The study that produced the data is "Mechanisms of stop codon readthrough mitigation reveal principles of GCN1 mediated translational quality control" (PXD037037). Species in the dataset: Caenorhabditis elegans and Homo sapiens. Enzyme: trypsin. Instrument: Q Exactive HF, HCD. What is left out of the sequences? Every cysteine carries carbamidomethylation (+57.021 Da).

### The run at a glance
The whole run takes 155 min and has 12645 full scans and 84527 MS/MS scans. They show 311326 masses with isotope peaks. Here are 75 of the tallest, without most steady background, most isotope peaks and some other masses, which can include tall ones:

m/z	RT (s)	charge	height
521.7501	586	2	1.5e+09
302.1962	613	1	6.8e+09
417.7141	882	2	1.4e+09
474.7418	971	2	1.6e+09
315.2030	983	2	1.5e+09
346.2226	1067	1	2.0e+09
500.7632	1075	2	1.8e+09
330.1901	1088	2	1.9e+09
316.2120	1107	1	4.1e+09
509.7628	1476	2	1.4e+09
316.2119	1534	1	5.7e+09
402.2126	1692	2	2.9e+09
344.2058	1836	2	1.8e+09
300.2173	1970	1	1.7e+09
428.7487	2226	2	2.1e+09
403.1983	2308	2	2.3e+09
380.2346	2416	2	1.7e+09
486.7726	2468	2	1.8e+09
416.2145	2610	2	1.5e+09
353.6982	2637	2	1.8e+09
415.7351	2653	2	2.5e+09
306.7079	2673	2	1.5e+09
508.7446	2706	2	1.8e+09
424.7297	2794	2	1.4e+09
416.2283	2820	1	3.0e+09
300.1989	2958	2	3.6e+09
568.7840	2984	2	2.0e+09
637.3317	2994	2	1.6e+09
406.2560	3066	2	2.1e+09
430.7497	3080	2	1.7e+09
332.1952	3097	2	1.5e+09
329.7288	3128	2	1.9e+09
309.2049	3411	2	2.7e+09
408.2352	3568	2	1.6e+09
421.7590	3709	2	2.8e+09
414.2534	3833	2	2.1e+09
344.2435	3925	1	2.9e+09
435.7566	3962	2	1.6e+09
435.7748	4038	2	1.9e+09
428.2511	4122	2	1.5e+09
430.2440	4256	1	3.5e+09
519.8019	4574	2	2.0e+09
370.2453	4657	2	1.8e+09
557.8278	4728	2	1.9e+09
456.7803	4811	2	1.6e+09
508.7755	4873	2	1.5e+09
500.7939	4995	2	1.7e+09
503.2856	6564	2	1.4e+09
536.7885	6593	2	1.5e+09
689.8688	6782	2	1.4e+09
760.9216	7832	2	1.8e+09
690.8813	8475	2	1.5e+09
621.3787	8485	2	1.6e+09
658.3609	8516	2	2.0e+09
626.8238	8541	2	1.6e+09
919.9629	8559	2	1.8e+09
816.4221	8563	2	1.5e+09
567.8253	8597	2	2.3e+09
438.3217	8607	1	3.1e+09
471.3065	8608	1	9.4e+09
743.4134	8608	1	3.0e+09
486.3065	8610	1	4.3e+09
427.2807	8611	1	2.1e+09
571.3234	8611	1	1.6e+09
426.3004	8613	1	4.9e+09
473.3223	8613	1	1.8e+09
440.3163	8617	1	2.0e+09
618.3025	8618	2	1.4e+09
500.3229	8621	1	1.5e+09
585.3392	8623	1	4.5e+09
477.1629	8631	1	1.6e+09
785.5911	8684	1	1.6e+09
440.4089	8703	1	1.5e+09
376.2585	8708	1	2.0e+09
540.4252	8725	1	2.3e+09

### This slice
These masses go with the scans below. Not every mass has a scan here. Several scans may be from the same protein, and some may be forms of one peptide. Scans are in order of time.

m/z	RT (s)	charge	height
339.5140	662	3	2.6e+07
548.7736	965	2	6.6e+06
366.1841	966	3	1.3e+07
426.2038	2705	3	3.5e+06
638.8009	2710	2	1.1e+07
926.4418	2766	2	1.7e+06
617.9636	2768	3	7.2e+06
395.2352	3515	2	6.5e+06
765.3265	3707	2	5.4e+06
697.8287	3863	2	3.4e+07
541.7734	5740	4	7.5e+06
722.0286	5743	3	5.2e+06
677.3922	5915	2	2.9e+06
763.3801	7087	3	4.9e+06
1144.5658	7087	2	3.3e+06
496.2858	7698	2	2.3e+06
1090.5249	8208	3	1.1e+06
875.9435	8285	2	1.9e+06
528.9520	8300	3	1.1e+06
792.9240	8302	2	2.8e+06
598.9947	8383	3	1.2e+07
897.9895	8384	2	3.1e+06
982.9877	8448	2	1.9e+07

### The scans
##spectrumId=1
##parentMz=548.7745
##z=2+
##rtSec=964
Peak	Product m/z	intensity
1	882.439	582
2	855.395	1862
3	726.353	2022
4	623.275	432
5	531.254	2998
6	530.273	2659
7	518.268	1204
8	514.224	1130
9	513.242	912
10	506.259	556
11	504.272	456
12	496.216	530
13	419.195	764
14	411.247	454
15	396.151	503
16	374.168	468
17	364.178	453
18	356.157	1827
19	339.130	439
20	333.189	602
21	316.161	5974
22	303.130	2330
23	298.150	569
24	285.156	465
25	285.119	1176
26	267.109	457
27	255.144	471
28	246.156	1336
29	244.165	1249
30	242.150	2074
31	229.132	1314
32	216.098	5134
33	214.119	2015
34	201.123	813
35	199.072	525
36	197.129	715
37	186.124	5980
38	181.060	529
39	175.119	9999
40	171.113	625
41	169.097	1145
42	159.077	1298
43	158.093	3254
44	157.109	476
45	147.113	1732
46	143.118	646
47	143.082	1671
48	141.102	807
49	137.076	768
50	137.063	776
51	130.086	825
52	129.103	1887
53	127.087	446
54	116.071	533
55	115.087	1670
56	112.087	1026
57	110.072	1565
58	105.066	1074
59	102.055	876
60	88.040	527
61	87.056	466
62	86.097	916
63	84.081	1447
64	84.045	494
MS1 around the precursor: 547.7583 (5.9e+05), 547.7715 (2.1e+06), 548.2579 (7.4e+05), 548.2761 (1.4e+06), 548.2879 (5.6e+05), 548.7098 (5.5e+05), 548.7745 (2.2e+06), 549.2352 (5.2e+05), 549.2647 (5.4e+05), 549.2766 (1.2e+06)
Proposed sequence: AAVEGEEHVR - 0.99
Protein: Acyl-coenzyme A oxidase acox-3 (acox-3, Q20992)
Fragment matches: 84.045 is Imm-E-H2O, 102.055 is Imm-E, 110.072 is Imm-H, 112.087 is Imm-R-NH3, 115.087 is a2, 143.082 is b2, 157.109 is y1-H2O, 158.093 is y1-NH3, 175.119 is y1, 242.150 is b3, 396.151 is int(EEH), 411.247 is y3, 419.195 is y7-H2O^2, 726.353 is y6, 855.395 is y7

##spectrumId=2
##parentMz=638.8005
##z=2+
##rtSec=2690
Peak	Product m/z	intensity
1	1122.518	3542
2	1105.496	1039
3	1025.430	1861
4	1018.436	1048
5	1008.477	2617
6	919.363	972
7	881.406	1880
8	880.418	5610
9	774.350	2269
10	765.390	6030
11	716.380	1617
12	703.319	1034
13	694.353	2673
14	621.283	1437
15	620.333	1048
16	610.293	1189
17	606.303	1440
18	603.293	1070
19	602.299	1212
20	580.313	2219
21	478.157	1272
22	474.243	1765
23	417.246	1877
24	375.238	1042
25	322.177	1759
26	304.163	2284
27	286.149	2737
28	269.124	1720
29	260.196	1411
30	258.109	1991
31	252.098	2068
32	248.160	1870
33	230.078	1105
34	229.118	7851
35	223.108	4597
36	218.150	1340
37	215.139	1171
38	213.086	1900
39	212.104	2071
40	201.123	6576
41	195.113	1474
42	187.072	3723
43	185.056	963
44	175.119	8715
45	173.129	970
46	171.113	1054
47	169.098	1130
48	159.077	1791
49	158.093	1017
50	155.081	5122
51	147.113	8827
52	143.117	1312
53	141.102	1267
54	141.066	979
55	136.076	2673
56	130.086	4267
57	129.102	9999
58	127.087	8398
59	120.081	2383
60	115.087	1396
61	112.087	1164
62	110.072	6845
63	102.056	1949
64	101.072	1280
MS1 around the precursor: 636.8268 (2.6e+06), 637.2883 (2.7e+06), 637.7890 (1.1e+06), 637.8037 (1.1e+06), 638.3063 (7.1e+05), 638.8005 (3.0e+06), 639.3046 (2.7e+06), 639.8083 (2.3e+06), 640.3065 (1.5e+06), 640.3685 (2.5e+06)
Proposed sequence: GPNQDANYLER - 0.99
Protein: BET1 homolog (nbet-1, G5EEU1)
Fragment matches: 101.072 is Imm-Q, 102.056 is Imm-E, 112.087 is Imm-R-NH3, 127.087 is a2, 136.076 is Imm-Y, 155.081 is b2, 158.093 is y1-NH3, 175.119 is y1, 252.098 is b3-NH3, 269.124 is b3, 286.149 is y2-H2O, 304.163 is y2, 417.246 is y3, 580.313 is y4, 610.293 is y10^2, 694.353 is y5, 765.390 is y6, 880.418 is y7, 1008.477 is y8, 1105.496 is y9-NH3, 1122.518 is y9

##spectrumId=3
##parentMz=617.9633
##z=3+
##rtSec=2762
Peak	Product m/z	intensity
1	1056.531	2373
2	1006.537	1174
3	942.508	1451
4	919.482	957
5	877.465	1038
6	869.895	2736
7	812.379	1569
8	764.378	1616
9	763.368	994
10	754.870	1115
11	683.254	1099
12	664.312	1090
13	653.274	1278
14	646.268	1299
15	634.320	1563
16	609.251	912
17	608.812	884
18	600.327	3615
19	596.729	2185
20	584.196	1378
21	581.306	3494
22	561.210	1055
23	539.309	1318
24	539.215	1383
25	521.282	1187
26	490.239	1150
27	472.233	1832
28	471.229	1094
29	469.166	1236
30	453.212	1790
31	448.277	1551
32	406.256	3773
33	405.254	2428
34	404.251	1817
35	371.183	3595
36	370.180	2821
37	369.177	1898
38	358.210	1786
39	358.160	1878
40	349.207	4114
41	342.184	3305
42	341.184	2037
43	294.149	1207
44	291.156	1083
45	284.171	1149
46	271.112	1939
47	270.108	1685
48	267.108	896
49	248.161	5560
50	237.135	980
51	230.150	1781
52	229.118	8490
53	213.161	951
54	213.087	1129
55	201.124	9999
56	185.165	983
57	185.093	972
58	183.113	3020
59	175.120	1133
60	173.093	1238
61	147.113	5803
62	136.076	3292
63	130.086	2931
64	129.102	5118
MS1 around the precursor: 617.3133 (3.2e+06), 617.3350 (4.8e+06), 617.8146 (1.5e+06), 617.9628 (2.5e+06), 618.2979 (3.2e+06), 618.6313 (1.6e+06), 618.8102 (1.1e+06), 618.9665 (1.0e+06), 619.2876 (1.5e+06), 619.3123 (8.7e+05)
Proposed sequence: LDDSEHVHDADAVVTTK - 0.99
Protein: E3 ubiquitin ligase rnf-121 (rnf-121, Q09251)
Fragment matches: 129.102 is y1-H2O, 130.086 is y1-NH3, 147.113 is y1, 201.124 is a2, 229.118 is b2, 230.150 is y2-H2O, 248.161 is y2, 349.207 is y3, 448.277 is y4, 453.212 is int(SEHV), 469.166 is int(DSEH), 653.274 is b12^2, 754.870 is y14^2, 812.379 is y15^2, 869.895 is y16^2, 919.482 is y9, 1056.531 is y10

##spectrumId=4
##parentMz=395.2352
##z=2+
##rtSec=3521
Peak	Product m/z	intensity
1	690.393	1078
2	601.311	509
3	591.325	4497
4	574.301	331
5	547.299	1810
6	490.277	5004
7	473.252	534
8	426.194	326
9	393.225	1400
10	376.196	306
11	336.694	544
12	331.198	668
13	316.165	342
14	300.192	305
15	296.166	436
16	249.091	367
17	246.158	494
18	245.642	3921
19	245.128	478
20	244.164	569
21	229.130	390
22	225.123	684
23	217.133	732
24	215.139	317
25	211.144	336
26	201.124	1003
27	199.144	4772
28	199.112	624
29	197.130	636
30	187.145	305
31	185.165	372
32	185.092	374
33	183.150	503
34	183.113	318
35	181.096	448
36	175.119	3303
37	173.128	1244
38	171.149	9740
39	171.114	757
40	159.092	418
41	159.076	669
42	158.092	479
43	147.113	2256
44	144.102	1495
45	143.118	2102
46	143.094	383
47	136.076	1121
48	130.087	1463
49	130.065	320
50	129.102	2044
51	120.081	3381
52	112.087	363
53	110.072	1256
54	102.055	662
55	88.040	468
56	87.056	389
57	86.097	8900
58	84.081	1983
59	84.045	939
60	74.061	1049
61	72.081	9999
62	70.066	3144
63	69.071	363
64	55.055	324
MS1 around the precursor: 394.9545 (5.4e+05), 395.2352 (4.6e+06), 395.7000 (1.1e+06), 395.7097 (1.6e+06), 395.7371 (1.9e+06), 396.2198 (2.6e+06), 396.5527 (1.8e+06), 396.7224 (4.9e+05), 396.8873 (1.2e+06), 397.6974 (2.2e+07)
Proposed sequence: VVTPFAR - 0.99
Protein: Small ribosomal subunit protein mS25 (mrps-25, Q9N361)
Fragment matches: 70.066 is Imm-P, 72.081 is Imm-V, 74.061 is Imm-T, 112.087 is Imm-R-NH3, 120.081 is Imm-F, 158.092 is y1-NH3, 171.149 is a2, 173.128 is int(VT-CO), 175.119 is y1, 183.113 is int(VT-H2O), 199.144 is b2, 201.124 is int(VT), 217.133 is int(PF-CO), 229.130 is y2-NH3, 245.128 is int(PF), 245.642 is y4^2, 246.158 is y2, 296.166 is y5^2, 300.192 is b3, 316.165 is int(PFA), 336.694 is y6-H2O^2, 376.196 is y3-NH3, 393.225 is y3, 473.252 is y4-NH3, 490.277 is y4, 574.301 is y5-NH3, 591.325 is y5, 690.393 is y6

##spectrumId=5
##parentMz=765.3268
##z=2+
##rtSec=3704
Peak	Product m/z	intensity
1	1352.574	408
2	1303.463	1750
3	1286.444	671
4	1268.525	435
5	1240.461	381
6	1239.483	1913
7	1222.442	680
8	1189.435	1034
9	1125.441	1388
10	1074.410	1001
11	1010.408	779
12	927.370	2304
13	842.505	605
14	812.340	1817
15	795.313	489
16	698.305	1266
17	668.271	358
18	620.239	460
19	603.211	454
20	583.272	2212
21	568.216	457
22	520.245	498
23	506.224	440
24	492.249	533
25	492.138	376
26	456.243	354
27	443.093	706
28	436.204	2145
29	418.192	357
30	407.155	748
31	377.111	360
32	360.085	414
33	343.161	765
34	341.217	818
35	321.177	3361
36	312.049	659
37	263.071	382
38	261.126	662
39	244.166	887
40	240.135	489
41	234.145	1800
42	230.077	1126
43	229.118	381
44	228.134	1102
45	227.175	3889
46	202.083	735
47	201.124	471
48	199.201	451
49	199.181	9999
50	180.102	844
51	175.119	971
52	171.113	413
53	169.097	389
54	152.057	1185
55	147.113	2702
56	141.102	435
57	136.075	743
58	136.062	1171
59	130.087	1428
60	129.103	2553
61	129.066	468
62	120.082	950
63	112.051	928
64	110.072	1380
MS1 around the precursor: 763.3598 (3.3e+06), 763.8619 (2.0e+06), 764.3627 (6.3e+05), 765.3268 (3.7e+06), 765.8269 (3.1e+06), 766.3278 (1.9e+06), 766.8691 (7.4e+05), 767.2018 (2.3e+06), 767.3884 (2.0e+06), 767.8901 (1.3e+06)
Proposed sequence: LLNDM[Oxidation]DNDFDSSK - 0.99
Protein: BET1 homolog (nbet-1, G5EEU1)
Fragment matches: 120.082 is Imm-F, 129.103 is y1-H2O, 130.087 is y1-NH3, 147.113 is y1, 199.181 is a2, 202.083 is int(ND-CO), 227.175 is b2, 228.134 is int(LN), 230.077 is int(ND), 234.145 is y2, 263.071 is int(DM[Oxidation]), 321.177 is y3, 341.217 is b3, 343.161 is int(LND), 377.111 is int(NDM[Oxidation]), 418.192 is y4-H2O, 436.204 is y4, 456.243 is b4, 492.138 is int(NDM[Oxidation]D), 583.272 is y5, 698.305 is y6, 795.313 is y7-NH3, 812.340 is y7, 927.370 is y8, 1010.408 is y9-CH4SO, 1074.410 is y9, 1189.435 is y10, 1239.483 is y11-CH4SO, 1286.444 is y11-NH3, 1303.463 is y11

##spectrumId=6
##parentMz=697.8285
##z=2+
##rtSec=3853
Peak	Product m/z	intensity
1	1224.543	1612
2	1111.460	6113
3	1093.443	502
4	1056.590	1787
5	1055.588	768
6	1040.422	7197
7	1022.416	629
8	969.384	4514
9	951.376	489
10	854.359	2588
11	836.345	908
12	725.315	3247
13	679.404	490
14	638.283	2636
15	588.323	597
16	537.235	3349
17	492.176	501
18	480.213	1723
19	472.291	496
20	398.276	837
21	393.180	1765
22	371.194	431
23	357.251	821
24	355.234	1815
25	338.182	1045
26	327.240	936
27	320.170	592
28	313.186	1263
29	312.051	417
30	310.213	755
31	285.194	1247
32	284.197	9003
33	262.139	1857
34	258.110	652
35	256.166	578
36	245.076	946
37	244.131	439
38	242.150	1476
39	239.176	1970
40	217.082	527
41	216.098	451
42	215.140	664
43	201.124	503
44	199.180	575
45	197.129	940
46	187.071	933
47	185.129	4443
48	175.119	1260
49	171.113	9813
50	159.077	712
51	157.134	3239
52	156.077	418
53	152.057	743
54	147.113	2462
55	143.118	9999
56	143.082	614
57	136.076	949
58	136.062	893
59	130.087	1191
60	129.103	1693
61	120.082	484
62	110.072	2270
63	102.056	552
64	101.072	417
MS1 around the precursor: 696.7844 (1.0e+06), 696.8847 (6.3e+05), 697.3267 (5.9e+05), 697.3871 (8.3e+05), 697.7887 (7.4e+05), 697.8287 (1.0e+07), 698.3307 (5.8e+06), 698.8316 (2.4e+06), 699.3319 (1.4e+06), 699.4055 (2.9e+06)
Proposed sequence: GILAADESTGSMDK - 0.99
Protein: Fructose-bisphosphate aldolase 1 (aldo-1, P54216)
Fragment matches: 102.056 is Imm-E, 129.103 is y1-H2O, 130.087 is y1-NH3, 143.082 is int(AA), 143.118 is a2, 147.113 is y1, 157.134 is int(LA-CO), 159.077 is int(TG), 171.113 is b2, 185.129 is int(LA), 187.071 is int(AD), 217.082 is int(ES), 244.131 is y2-H2O, 245.076 is int(DE), 256.166 is int(LAA), 258.110 is int(AAD), 262.139 is y2, 284.197 is b3, 327.240 is a4, 355.234 is b4, 371.194 is int(LAAD), 393.180 is y3, 480.213 is y4, 537.235 is y5, 638.283 is y6, 725.315 is y7, 836.345 is y8-H2O, 854.359 is y8, 951.376 is y9-H2O, 969.384 is y9, 1022.416 is y10-H2O, 1040.422 is y10, 1093.443 is y11-H2O, 1111.460 is y11, 1224.543 is y12

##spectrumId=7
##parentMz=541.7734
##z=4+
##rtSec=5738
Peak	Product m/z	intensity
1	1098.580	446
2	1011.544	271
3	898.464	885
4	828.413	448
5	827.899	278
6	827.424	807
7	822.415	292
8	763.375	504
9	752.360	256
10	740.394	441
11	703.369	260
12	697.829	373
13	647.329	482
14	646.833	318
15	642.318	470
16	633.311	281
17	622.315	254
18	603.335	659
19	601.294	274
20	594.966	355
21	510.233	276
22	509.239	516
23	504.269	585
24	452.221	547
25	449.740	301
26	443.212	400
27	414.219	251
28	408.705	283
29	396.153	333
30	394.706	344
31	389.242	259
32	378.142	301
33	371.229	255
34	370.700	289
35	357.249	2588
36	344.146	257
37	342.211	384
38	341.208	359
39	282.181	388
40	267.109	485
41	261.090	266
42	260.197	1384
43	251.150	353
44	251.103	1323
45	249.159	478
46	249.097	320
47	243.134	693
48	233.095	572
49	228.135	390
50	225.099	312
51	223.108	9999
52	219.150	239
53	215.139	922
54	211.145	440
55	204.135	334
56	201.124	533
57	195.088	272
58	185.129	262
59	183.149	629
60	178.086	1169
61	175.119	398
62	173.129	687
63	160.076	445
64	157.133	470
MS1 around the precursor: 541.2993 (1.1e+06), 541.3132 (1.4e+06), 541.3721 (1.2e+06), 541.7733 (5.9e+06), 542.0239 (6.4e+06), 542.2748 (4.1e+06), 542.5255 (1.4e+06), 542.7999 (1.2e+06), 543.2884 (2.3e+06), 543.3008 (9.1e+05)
Proposed sequence: SYLEEHLGHSIASHVDELK - 0.99
Protein: Large ribosomal subunit protein mL49 (mrpl-49, Q21939)
Fragment matches: 157.133 is int(IA-CO), 173.129 is int(SI-CO), 185.129 is int(IA), 195.088 is int(GH), 201.124 is int(SI), 215.139 is int(LE-CO), 223.108 is a2, 225.099 is int(HS), 233.095 is b2-H2O, 243.134 is int(LE), 249.097 is int(EH-H2O), 251.103 is b2, 251.150 is int(HL), 260.197 is y2, 267.109 is int(EH), 344.146 is int(VDE), 370.700 is y6^2, 371.229 is y3-H2O, 378.142 is int(EEH-H2O), 389.242 is y3, 396.153 is int(EEH), 414.219 is y7^2, 449.740 is y8^2, 504.269 is y4, 509.239 is int(LEEH), 603.335 is y5, 646.833 is y12^2, 647.329 is y12^2 iso1, 703.369 is y13^2, 740.394 is y6, 827.424 is y7, 898.464 is y8, 1011.544 is y9, 1098.580 is y10

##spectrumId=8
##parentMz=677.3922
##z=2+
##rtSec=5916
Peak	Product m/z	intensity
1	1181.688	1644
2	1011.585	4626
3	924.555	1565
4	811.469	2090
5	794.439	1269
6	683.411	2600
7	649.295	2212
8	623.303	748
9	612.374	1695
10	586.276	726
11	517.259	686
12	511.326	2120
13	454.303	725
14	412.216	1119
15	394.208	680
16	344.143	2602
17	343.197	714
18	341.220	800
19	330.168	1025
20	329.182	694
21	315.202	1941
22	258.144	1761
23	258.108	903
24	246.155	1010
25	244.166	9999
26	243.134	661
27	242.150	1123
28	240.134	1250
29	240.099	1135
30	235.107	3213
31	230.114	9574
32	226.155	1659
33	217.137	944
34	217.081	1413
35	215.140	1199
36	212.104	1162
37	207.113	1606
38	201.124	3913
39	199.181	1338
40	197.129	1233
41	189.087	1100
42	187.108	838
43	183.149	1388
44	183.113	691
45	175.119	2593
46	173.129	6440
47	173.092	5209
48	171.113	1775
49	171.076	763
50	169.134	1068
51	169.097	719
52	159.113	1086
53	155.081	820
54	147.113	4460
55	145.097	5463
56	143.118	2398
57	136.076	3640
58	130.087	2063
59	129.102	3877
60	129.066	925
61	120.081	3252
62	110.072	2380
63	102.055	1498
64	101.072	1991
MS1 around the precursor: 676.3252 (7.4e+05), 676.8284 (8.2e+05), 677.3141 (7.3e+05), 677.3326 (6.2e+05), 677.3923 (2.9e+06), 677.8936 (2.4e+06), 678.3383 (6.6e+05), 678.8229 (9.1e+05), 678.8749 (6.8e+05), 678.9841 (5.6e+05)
Proposed sequence: TAGLSLQATGPIPK - 0.99
Protein: protein-histidine N-methyltransferase (set-27, Q9BL48)
Fragment matches: 101.072 is Imm-Q, 129.066 is int(AG), 129.102 is y1-H2O, 130.087 is y1-NH3, 143.118 is int(GL-CO), 145.097 is a2, 147.113 is y1, 155.081 is b2-H2O, 171.113 is int(GL), 173.092 is b2, 173.129 is int(LS-CO), 183.113 is int(LS-H2O), 201.124 is int(LS), 212.104 is b3-H2O, 226.155 is y2-H2O, 230.114 is b3, 240.134 is int(GLS-H2O), 242.150 is int(LQ), 244.166 is y2, 258.144 is int(GLS), 315.202 is a4, 329.182 is int(SLQ), 343.197 is b4, 412.216 is b5-H2O, 454.303 is y4, 511.326 is y5, 612.374 is y6, 683.411 is y7, 794.439 is y8-NH3, 811.469 is y8, 924.555 is y9, 1011.585 is y10, 1181.688 is y12

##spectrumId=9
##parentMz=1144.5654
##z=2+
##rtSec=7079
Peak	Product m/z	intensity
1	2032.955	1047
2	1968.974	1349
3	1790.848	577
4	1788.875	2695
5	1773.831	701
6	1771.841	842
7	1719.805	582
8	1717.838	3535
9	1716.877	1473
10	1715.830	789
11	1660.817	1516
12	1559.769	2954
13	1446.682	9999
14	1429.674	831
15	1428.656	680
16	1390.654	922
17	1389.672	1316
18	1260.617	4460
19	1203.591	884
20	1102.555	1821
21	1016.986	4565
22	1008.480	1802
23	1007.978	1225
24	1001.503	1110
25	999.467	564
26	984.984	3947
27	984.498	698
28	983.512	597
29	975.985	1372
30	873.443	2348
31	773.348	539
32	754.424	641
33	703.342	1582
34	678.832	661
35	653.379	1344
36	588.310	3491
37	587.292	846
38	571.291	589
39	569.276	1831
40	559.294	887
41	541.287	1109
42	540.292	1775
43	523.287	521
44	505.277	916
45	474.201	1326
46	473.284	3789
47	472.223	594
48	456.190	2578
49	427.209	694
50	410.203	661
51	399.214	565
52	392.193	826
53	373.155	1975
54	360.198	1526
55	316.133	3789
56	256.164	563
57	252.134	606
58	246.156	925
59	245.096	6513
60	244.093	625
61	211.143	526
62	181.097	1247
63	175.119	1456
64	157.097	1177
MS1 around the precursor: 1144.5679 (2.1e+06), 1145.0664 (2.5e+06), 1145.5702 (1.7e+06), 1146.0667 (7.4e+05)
Proposed sequence: GVVPM[Oxidation]AGTIGEGTTQGLDDLNAR - 0.99
Protein: Fructose-bisphosphate aldolase 1 (aldo-1, P54216)
Fragment matches: 157.097 is b2, 175.119 is y1, 244.093 is int(GEG), 245.096 is int(PM[Oxidation]), 246.156 is y2, 256.164 is b3, 316.133 is int(PM[Oxidation]A), 360.198 is y3, 373.155 is int(PM[Oxidation]AG), 473.284 is y4, 474.201 is int(PM[Oxidation]AGT), 571.291 is b6, 588.310 is y5, 703.342 is y6, 873.443 is y8, 984.984 is y20-CH4SO^2, 1001.503 is y9, 1007.978 is y20-H2O^2, 1008.480 is y20-NH3^2, 1016.986 is y20^2, 1102.555 is y10, 1203.591 is y11, 1260.617 is y12, 1389.672 is y13, 1446.682 is y14, 1559.769 is y15, 1660.817 is y16, 1717.838 is y17, 1771.841 is y18-NH3, 1788.875 is y18, 1968.974 is y20-CH4SO, 2032.955 is y20

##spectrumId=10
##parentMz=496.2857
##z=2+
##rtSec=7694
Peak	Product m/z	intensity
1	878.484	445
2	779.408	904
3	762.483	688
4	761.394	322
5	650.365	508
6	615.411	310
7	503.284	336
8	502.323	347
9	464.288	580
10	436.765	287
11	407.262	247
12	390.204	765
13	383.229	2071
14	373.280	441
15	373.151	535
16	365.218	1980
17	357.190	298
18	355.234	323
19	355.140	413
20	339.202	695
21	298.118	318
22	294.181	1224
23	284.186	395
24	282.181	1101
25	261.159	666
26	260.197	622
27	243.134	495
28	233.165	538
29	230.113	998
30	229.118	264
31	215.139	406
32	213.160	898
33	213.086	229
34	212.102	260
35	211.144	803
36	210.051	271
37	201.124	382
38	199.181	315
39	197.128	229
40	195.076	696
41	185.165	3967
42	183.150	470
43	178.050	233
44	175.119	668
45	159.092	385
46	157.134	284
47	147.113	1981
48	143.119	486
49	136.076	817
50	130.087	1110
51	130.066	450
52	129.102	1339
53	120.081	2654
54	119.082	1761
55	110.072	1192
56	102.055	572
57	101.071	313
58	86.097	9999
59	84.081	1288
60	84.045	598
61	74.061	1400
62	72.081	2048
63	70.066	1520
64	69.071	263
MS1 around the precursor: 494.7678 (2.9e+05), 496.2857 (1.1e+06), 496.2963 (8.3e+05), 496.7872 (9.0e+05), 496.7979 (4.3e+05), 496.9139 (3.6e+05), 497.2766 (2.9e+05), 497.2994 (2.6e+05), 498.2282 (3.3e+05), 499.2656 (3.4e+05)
Proposed sequence: IVEWGLFK - 0.99
Protein: Acyl-coenzyme A oxidase acox-3 (acox-3, Q20992)
Fragment matches: 72.081 is Imm-V, 84.045 is Imm-E-H2O, 84.081 is Imm-K-NH3, 86.097 is Imm-L/I, 102.055 is Imm-E, 120.081 is Imm-F, 129.102 is y1-H2O, 130.087 is y1-NH3, 147.113 is y1, 159.092 is Imm-W, 185.165 is a2, 201.124 is int(VE-CO), 213.160 is b2, 229.118 is int(VE), 233.165 is int(LF-CO), 261.159 is int(LF), 294.181 is y2, 355.140 is int(EWG-H2O), 357.190 is int(WGL), 373.151 is int(EWG), 390.204 is y6^2, 407.262 is y3, 464.288 is y4, 650.365 is y5, 761.394 is y6-H2O, 779.408 is y6, 878.484 is y7

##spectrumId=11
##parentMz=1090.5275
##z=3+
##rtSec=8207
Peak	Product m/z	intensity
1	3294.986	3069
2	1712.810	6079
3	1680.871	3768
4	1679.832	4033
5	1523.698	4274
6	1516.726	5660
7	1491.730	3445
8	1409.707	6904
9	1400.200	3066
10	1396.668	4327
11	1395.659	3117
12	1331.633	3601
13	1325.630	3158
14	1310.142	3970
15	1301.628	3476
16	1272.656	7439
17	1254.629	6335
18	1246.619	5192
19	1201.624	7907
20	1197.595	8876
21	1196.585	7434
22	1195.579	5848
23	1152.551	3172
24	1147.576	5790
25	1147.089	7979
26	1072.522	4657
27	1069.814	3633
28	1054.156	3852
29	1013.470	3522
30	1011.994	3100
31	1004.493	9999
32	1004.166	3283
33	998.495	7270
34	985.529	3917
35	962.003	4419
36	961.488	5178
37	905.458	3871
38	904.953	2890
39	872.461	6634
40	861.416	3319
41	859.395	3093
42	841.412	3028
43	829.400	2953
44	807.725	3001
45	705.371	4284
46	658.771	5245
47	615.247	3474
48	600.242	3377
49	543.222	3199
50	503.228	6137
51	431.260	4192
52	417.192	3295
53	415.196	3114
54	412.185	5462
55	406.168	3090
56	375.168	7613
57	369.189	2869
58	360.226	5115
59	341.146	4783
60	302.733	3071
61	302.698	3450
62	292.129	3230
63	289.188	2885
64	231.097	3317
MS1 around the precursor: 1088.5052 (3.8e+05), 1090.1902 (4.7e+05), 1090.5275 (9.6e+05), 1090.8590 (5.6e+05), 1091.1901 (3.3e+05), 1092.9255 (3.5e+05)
Proposed sequence: EEPNYQNTGTNVIEAAQHASELGNQAAAAAAK selected as M+1 - 0.90
Protein: Ground-like domain-containing protein (grl-7, O18015)
Fragment matches: 231.097 is a2, 289.188 is y3, 341.146 is int(EPN), 360.226 is y4, 375.168 is int(PNY), 431.260 is y5, 503.228 is int(PNYQ), 615.247 is b5-H2O, 705.371 is y15^2, 872.461 is y10, 904.953 is y19^2, 905.458 is y19^2 iso1, 961.488 is y20^2, 985.529 is y11, 1004.166 is y30^3, 1004.493 is y30^3 iso1, 1147.089 is y24^2, 1197.595 is y25^2, 1201.624 is y13, 1254.629 is y26^2, 1272.656 is y14, 1310.142 is y27-NH3^2, 1400.200 is y28^2, 1409.707 is y15, 1679.832 is y18

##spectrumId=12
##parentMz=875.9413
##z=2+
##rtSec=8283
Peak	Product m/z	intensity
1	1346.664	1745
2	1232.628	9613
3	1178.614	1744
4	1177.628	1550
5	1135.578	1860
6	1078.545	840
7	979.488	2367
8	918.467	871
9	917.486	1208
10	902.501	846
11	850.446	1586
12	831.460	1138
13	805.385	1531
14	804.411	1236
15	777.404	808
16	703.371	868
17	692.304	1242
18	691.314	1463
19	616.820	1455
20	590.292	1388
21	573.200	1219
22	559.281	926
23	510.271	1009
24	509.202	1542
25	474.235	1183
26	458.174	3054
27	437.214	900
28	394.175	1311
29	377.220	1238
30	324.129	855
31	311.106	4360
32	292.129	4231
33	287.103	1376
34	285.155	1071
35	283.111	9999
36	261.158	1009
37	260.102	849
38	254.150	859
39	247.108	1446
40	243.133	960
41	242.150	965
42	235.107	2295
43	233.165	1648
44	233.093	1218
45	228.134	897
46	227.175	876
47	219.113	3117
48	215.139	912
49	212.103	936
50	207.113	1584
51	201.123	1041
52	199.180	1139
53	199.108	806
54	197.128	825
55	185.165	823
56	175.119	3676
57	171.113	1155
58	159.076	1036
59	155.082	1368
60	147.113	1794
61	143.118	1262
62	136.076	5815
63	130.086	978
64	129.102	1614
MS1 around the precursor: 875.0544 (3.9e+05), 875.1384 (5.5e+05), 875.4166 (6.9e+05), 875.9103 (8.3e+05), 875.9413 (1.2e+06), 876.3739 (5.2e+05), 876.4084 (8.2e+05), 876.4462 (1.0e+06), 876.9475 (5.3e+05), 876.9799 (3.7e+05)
Proposed sequence: YAGLNPGVEFISNVDR - 0.99
Protein: DZF domain-containing protein (zfr-1, E9RKC7)
Fragment matches: 136.076 is Imm-Y, 175.119 is y1, 207.113 is a2, 235.107 is b2, 242.150 is int(AGL), 254.150 is int(PGV), 285.155 is int(GLN), 292.129 is b3, 559.281 is y10-H2O^2, 590.292 is y5, 616.820 is y11^2, 703.371 is y6, 850.446 is y7, 979.488 is y8, 1078.545 is y9, 1135.578 is y10, 1232.628 is y11, 1346.664 is y12

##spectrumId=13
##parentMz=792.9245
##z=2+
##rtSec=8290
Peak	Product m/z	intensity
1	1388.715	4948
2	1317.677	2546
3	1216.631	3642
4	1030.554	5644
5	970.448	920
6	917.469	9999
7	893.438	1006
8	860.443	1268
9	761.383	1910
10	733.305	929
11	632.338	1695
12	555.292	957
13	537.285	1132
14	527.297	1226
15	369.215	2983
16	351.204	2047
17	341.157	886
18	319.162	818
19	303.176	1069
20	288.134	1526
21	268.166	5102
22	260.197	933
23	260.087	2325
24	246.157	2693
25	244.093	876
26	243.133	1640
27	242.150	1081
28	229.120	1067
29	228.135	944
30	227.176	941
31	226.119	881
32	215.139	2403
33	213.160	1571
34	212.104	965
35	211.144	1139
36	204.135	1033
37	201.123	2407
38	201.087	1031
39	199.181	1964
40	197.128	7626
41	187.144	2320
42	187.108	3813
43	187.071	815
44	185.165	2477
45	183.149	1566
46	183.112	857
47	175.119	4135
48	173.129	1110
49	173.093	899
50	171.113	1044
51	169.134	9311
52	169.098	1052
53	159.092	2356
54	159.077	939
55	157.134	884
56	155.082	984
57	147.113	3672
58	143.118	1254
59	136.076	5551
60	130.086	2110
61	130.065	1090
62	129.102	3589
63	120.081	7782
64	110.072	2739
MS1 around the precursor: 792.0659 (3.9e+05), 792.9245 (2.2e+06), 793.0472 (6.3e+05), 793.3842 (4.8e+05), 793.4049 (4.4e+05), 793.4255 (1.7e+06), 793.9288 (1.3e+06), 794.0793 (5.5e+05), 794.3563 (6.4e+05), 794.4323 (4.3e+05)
Proposed sequence: PVATWLGVESLGEAR - 0.99
Protein: Acyl-coenzyme A oxidase acox-3 (acox-3, Q20992)
Fragment matches: 143.118 is int(VA-CO), 155.082 is int(AT-H2O), 159.077 is int(GE-CO), 159.092 is Imm-W, 169.134 is a2, 171.113 is int(VA), 173.093 is int(AT), 173.129 is int(SL-CO), 175.119 is y1, 183.112 is int(SL-H2O), 187.071 is int(GE), 197.128 is b2, 201.087 is int(EA), 201.123 is int(SL), 229.120 is int(VE), 246.157 is y2, 268.166 is b3, 288.134 is int(TW), 351.204 is b4-H2O, 369.215 is b4, 527.297 is y5-H2O, 537.285 is b5-H2O, 555.292 is b5, 632.338 is y6, 761.383 is y7, 860.443 is y8, 917.469 is y9, 1030.554 is y10, 1216.631 is y11, 1317.677 is y12, 1388.715 is y13

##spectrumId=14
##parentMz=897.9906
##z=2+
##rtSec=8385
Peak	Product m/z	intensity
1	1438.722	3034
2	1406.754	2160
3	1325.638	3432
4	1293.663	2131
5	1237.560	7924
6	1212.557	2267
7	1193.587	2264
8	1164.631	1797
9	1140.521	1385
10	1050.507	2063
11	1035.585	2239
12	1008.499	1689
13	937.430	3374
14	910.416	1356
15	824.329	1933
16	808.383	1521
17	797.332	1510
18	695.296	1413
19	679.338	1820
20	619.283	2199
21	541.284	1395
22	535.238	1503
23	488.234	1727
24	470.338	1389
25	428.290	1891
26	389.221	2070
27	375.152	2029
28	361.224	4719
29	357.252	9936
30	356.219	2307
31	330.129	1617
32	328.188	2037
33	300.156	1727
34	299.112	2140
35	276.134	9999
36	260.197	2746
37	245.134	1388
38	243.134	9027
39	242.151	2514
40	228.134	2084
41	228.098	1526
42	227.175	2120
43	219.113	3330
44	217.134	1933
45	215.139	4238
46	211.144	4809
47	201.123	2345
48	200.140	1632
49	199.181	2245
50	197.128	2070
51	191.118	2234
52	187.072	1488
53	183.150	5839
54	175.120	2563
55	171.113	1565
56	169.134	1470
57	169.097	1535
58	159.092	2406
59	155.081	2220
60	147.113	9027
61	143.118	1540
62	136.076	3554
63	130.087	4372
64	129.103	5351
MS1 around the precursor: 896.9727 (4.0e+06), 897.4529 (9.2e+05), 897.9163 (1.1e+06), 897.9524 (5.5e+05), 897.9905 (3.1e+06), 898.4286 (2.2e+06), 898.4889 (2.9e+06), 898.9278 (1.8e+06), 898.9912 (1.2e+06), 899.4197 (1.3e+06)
Proposed sequence: FAGLLEEGHEELLPIK - 0.99
Protein: Nucleolar complex protein 3 homolog (C37H5.5, P91136)
Fragment matches: 129.103 is y1-H2O, 130.087 is y1-NH3, 147.113 is y1, 191.118 is a2, 219.113 is b2, 242.151 is int(AGL), 260.197 is y2, 276.134 is b3, 356.219 is int(LLE), 357.252 is y3, 361.224 is a4, 389.221 is b4, 470.338 is y4, 1035.585 is y9, 1164.631 is y10, 1212.557 is b11, 1293.663 is y11, 1325.638 is b12, 1406.754 is y12, 1438.722 is b13
Likely also present: VGTGPFPTELFDSDGEK, 2+, precursor 898.43. Ions: 535.238 is y5, 797.332 is y7, 910.416 is y8, 1237.560 is y11

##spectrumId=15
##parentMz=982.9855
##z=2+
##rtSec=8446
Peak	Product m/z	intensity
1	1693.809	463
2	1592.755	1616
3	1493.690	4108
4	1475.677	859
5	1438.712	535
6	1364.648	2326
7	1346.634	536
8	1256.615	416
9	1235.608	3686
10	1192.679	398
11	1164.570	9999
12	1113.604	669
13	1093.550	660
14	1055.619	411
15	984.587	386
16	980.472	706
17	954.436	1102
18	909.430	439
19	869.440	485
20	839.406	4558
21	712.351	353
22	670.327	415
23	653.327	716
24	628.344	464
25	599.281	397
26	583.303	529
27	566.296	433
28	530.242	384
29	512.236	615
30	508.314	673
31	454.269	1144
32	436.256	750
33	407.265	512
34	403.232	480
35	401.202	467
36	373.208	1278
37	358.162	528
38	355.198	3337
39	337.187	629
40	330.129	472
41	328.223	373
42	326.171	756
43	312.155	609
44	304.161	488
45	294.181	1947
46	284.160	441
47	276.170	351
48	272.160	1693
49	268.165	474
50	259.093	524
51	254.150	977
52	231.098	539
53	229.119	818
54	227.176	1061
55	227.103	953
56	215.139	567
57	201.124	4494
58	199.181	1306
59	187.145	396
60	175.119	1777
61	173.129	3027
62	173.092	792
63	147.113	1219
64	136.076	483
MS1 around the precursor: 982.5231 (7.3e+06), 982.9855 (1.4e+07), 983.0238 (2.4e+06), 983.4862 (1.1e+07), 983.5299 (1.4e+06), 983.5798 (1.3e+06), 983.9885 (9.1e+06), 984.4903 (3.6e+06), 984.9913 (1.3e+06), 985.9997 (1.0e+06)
Proposed sequence: SLATVEEAPIDWSYVER - 0.99
Protein: Large ribosomal subunit protein mL49 (mrpl-49, Q21939)
Fragment matches: 136.076 is Imm-Y, 173.092 is int(AT), 173.129 is a2, 175.119 is y1, 201.124 is b2, 229.119 is int(VE), 231.098 is int(EE-CO), 254.150 is b3-H2O, 259.093 is int(EE), 272.160 is b3, 304.161 is y2, 326.171 is int(PID), 330.129 is int(EEA), 355.198 is b4-H2O, 358.162 is int(VEE), 373.208 is b4, 401.202 is int(ATVE), 403.232 is y3, 454.269 is b5-H2O, 566.296 is y4, 583.303 is b6-H2O, 599.281 is int(PIDWS), 653.327 is y5, 712.351 is b7-H2O, 839.406 is y6, 954.436 is y7, 1164.570 is y9, 1235.608 is y10, 1346.634 is y11-H2O, 1364.648 is y11, 1475.677 is y12-H2O, 1493.690 is y12, 1592.755 is y13, 1693.809 is y14

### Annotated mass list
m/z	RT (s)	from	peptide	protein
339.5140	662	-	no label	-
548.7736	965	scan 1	AAVEGEEHVR	acox-3
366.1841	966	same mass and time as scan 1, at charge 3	AAVEGEEHVR	acox-3
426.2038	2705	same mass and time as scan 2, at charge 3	GPNQDANYLER	nbet-1
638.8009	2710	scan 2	GPNQDANYLER	nbet-1
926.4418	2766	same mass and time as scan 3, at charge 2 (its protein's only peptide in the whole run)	LDDSEHVHDADAVVTTK	rnf-121 (rests on one peptide)
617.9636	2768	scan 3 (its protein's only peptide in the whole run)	LDDSEHVHDADAVVTTK	rnf-121 (rests on one peptide)
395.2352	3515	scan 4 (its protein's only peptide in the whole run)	VVTPFAR	mrps-25 (rests on one peptide)
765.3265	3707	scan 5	LLNDM[Oxidation]DNDFDSSK	nbet-1
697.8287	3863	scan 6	GILAADESTGSMDK	aldo-1
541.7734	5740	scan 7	SYLEEHLGHSIASHVDELK	mrpl-49
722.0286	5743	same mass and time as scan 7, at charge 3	SYLEEHLGHSIASHVDELK	mrpl-49
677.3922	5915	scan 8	TAGLSLQATGPIPK	set-27
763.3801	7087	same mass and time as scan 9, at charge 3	GVVPM[Oxidation]AGTIGEGTTQGLDDLNAR	aldo-1
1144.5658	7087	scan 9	GVVPM[Oxidation]AGTIGEGTTQGLDDLNAR	aldo-1
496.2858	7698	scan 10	IVEWGLFK	acox-3
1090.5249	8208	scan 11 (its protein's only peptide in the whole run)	EEPNYQNTGTNVIEAAQHASELGNQAAAAAAK selected as M+1	grl-7 (rests on one peptide)
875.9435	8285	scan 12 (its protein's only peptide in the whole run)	YAGLNPGVEFISNVDR	zfr-1 (rests on one peptide)
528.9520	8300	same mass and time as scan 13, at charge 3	PVATWLGVESLGEAR	acox-3
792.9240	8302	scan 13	PVATWLGVESLGEAR	acox-3
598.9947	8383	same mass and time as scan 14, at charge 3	FAGLLEEGHEELLPIK	C37H5.5
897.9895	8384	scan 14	FAGLLEEGHEELLPIK	C37H5.5
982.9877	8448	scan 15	SLATVEEAPIDWSYVER	mrpl-49

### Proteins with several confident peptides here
- Scans 1, 10 and 13: 3 peptides of Acyl-coenzyme A oxidase acox-3 (acox-3, Q20992). These scans cover residues 22-31, 69-76 and 391-405 of its 667 residues.
- Scans 2 and 5: 2 peptides of BET1 homolog (nbet-1, G5EEU1). These scans cover residues 10-20 and 53-65 of its 107 residues.
- Scans 6 and 9: 2 peptides of Fructose-bisphosphate aldolase 1 (aldo-1, P54216). These scans cover residues 29-42 and 112-134 of its 366 residues.
- Scans 7 and 15: 2 peptides of Large ribosomal subunit protein mL49 (mrpl-49, Q21939). These scans cover residues 45-61 and 147-165 of its 187 residues.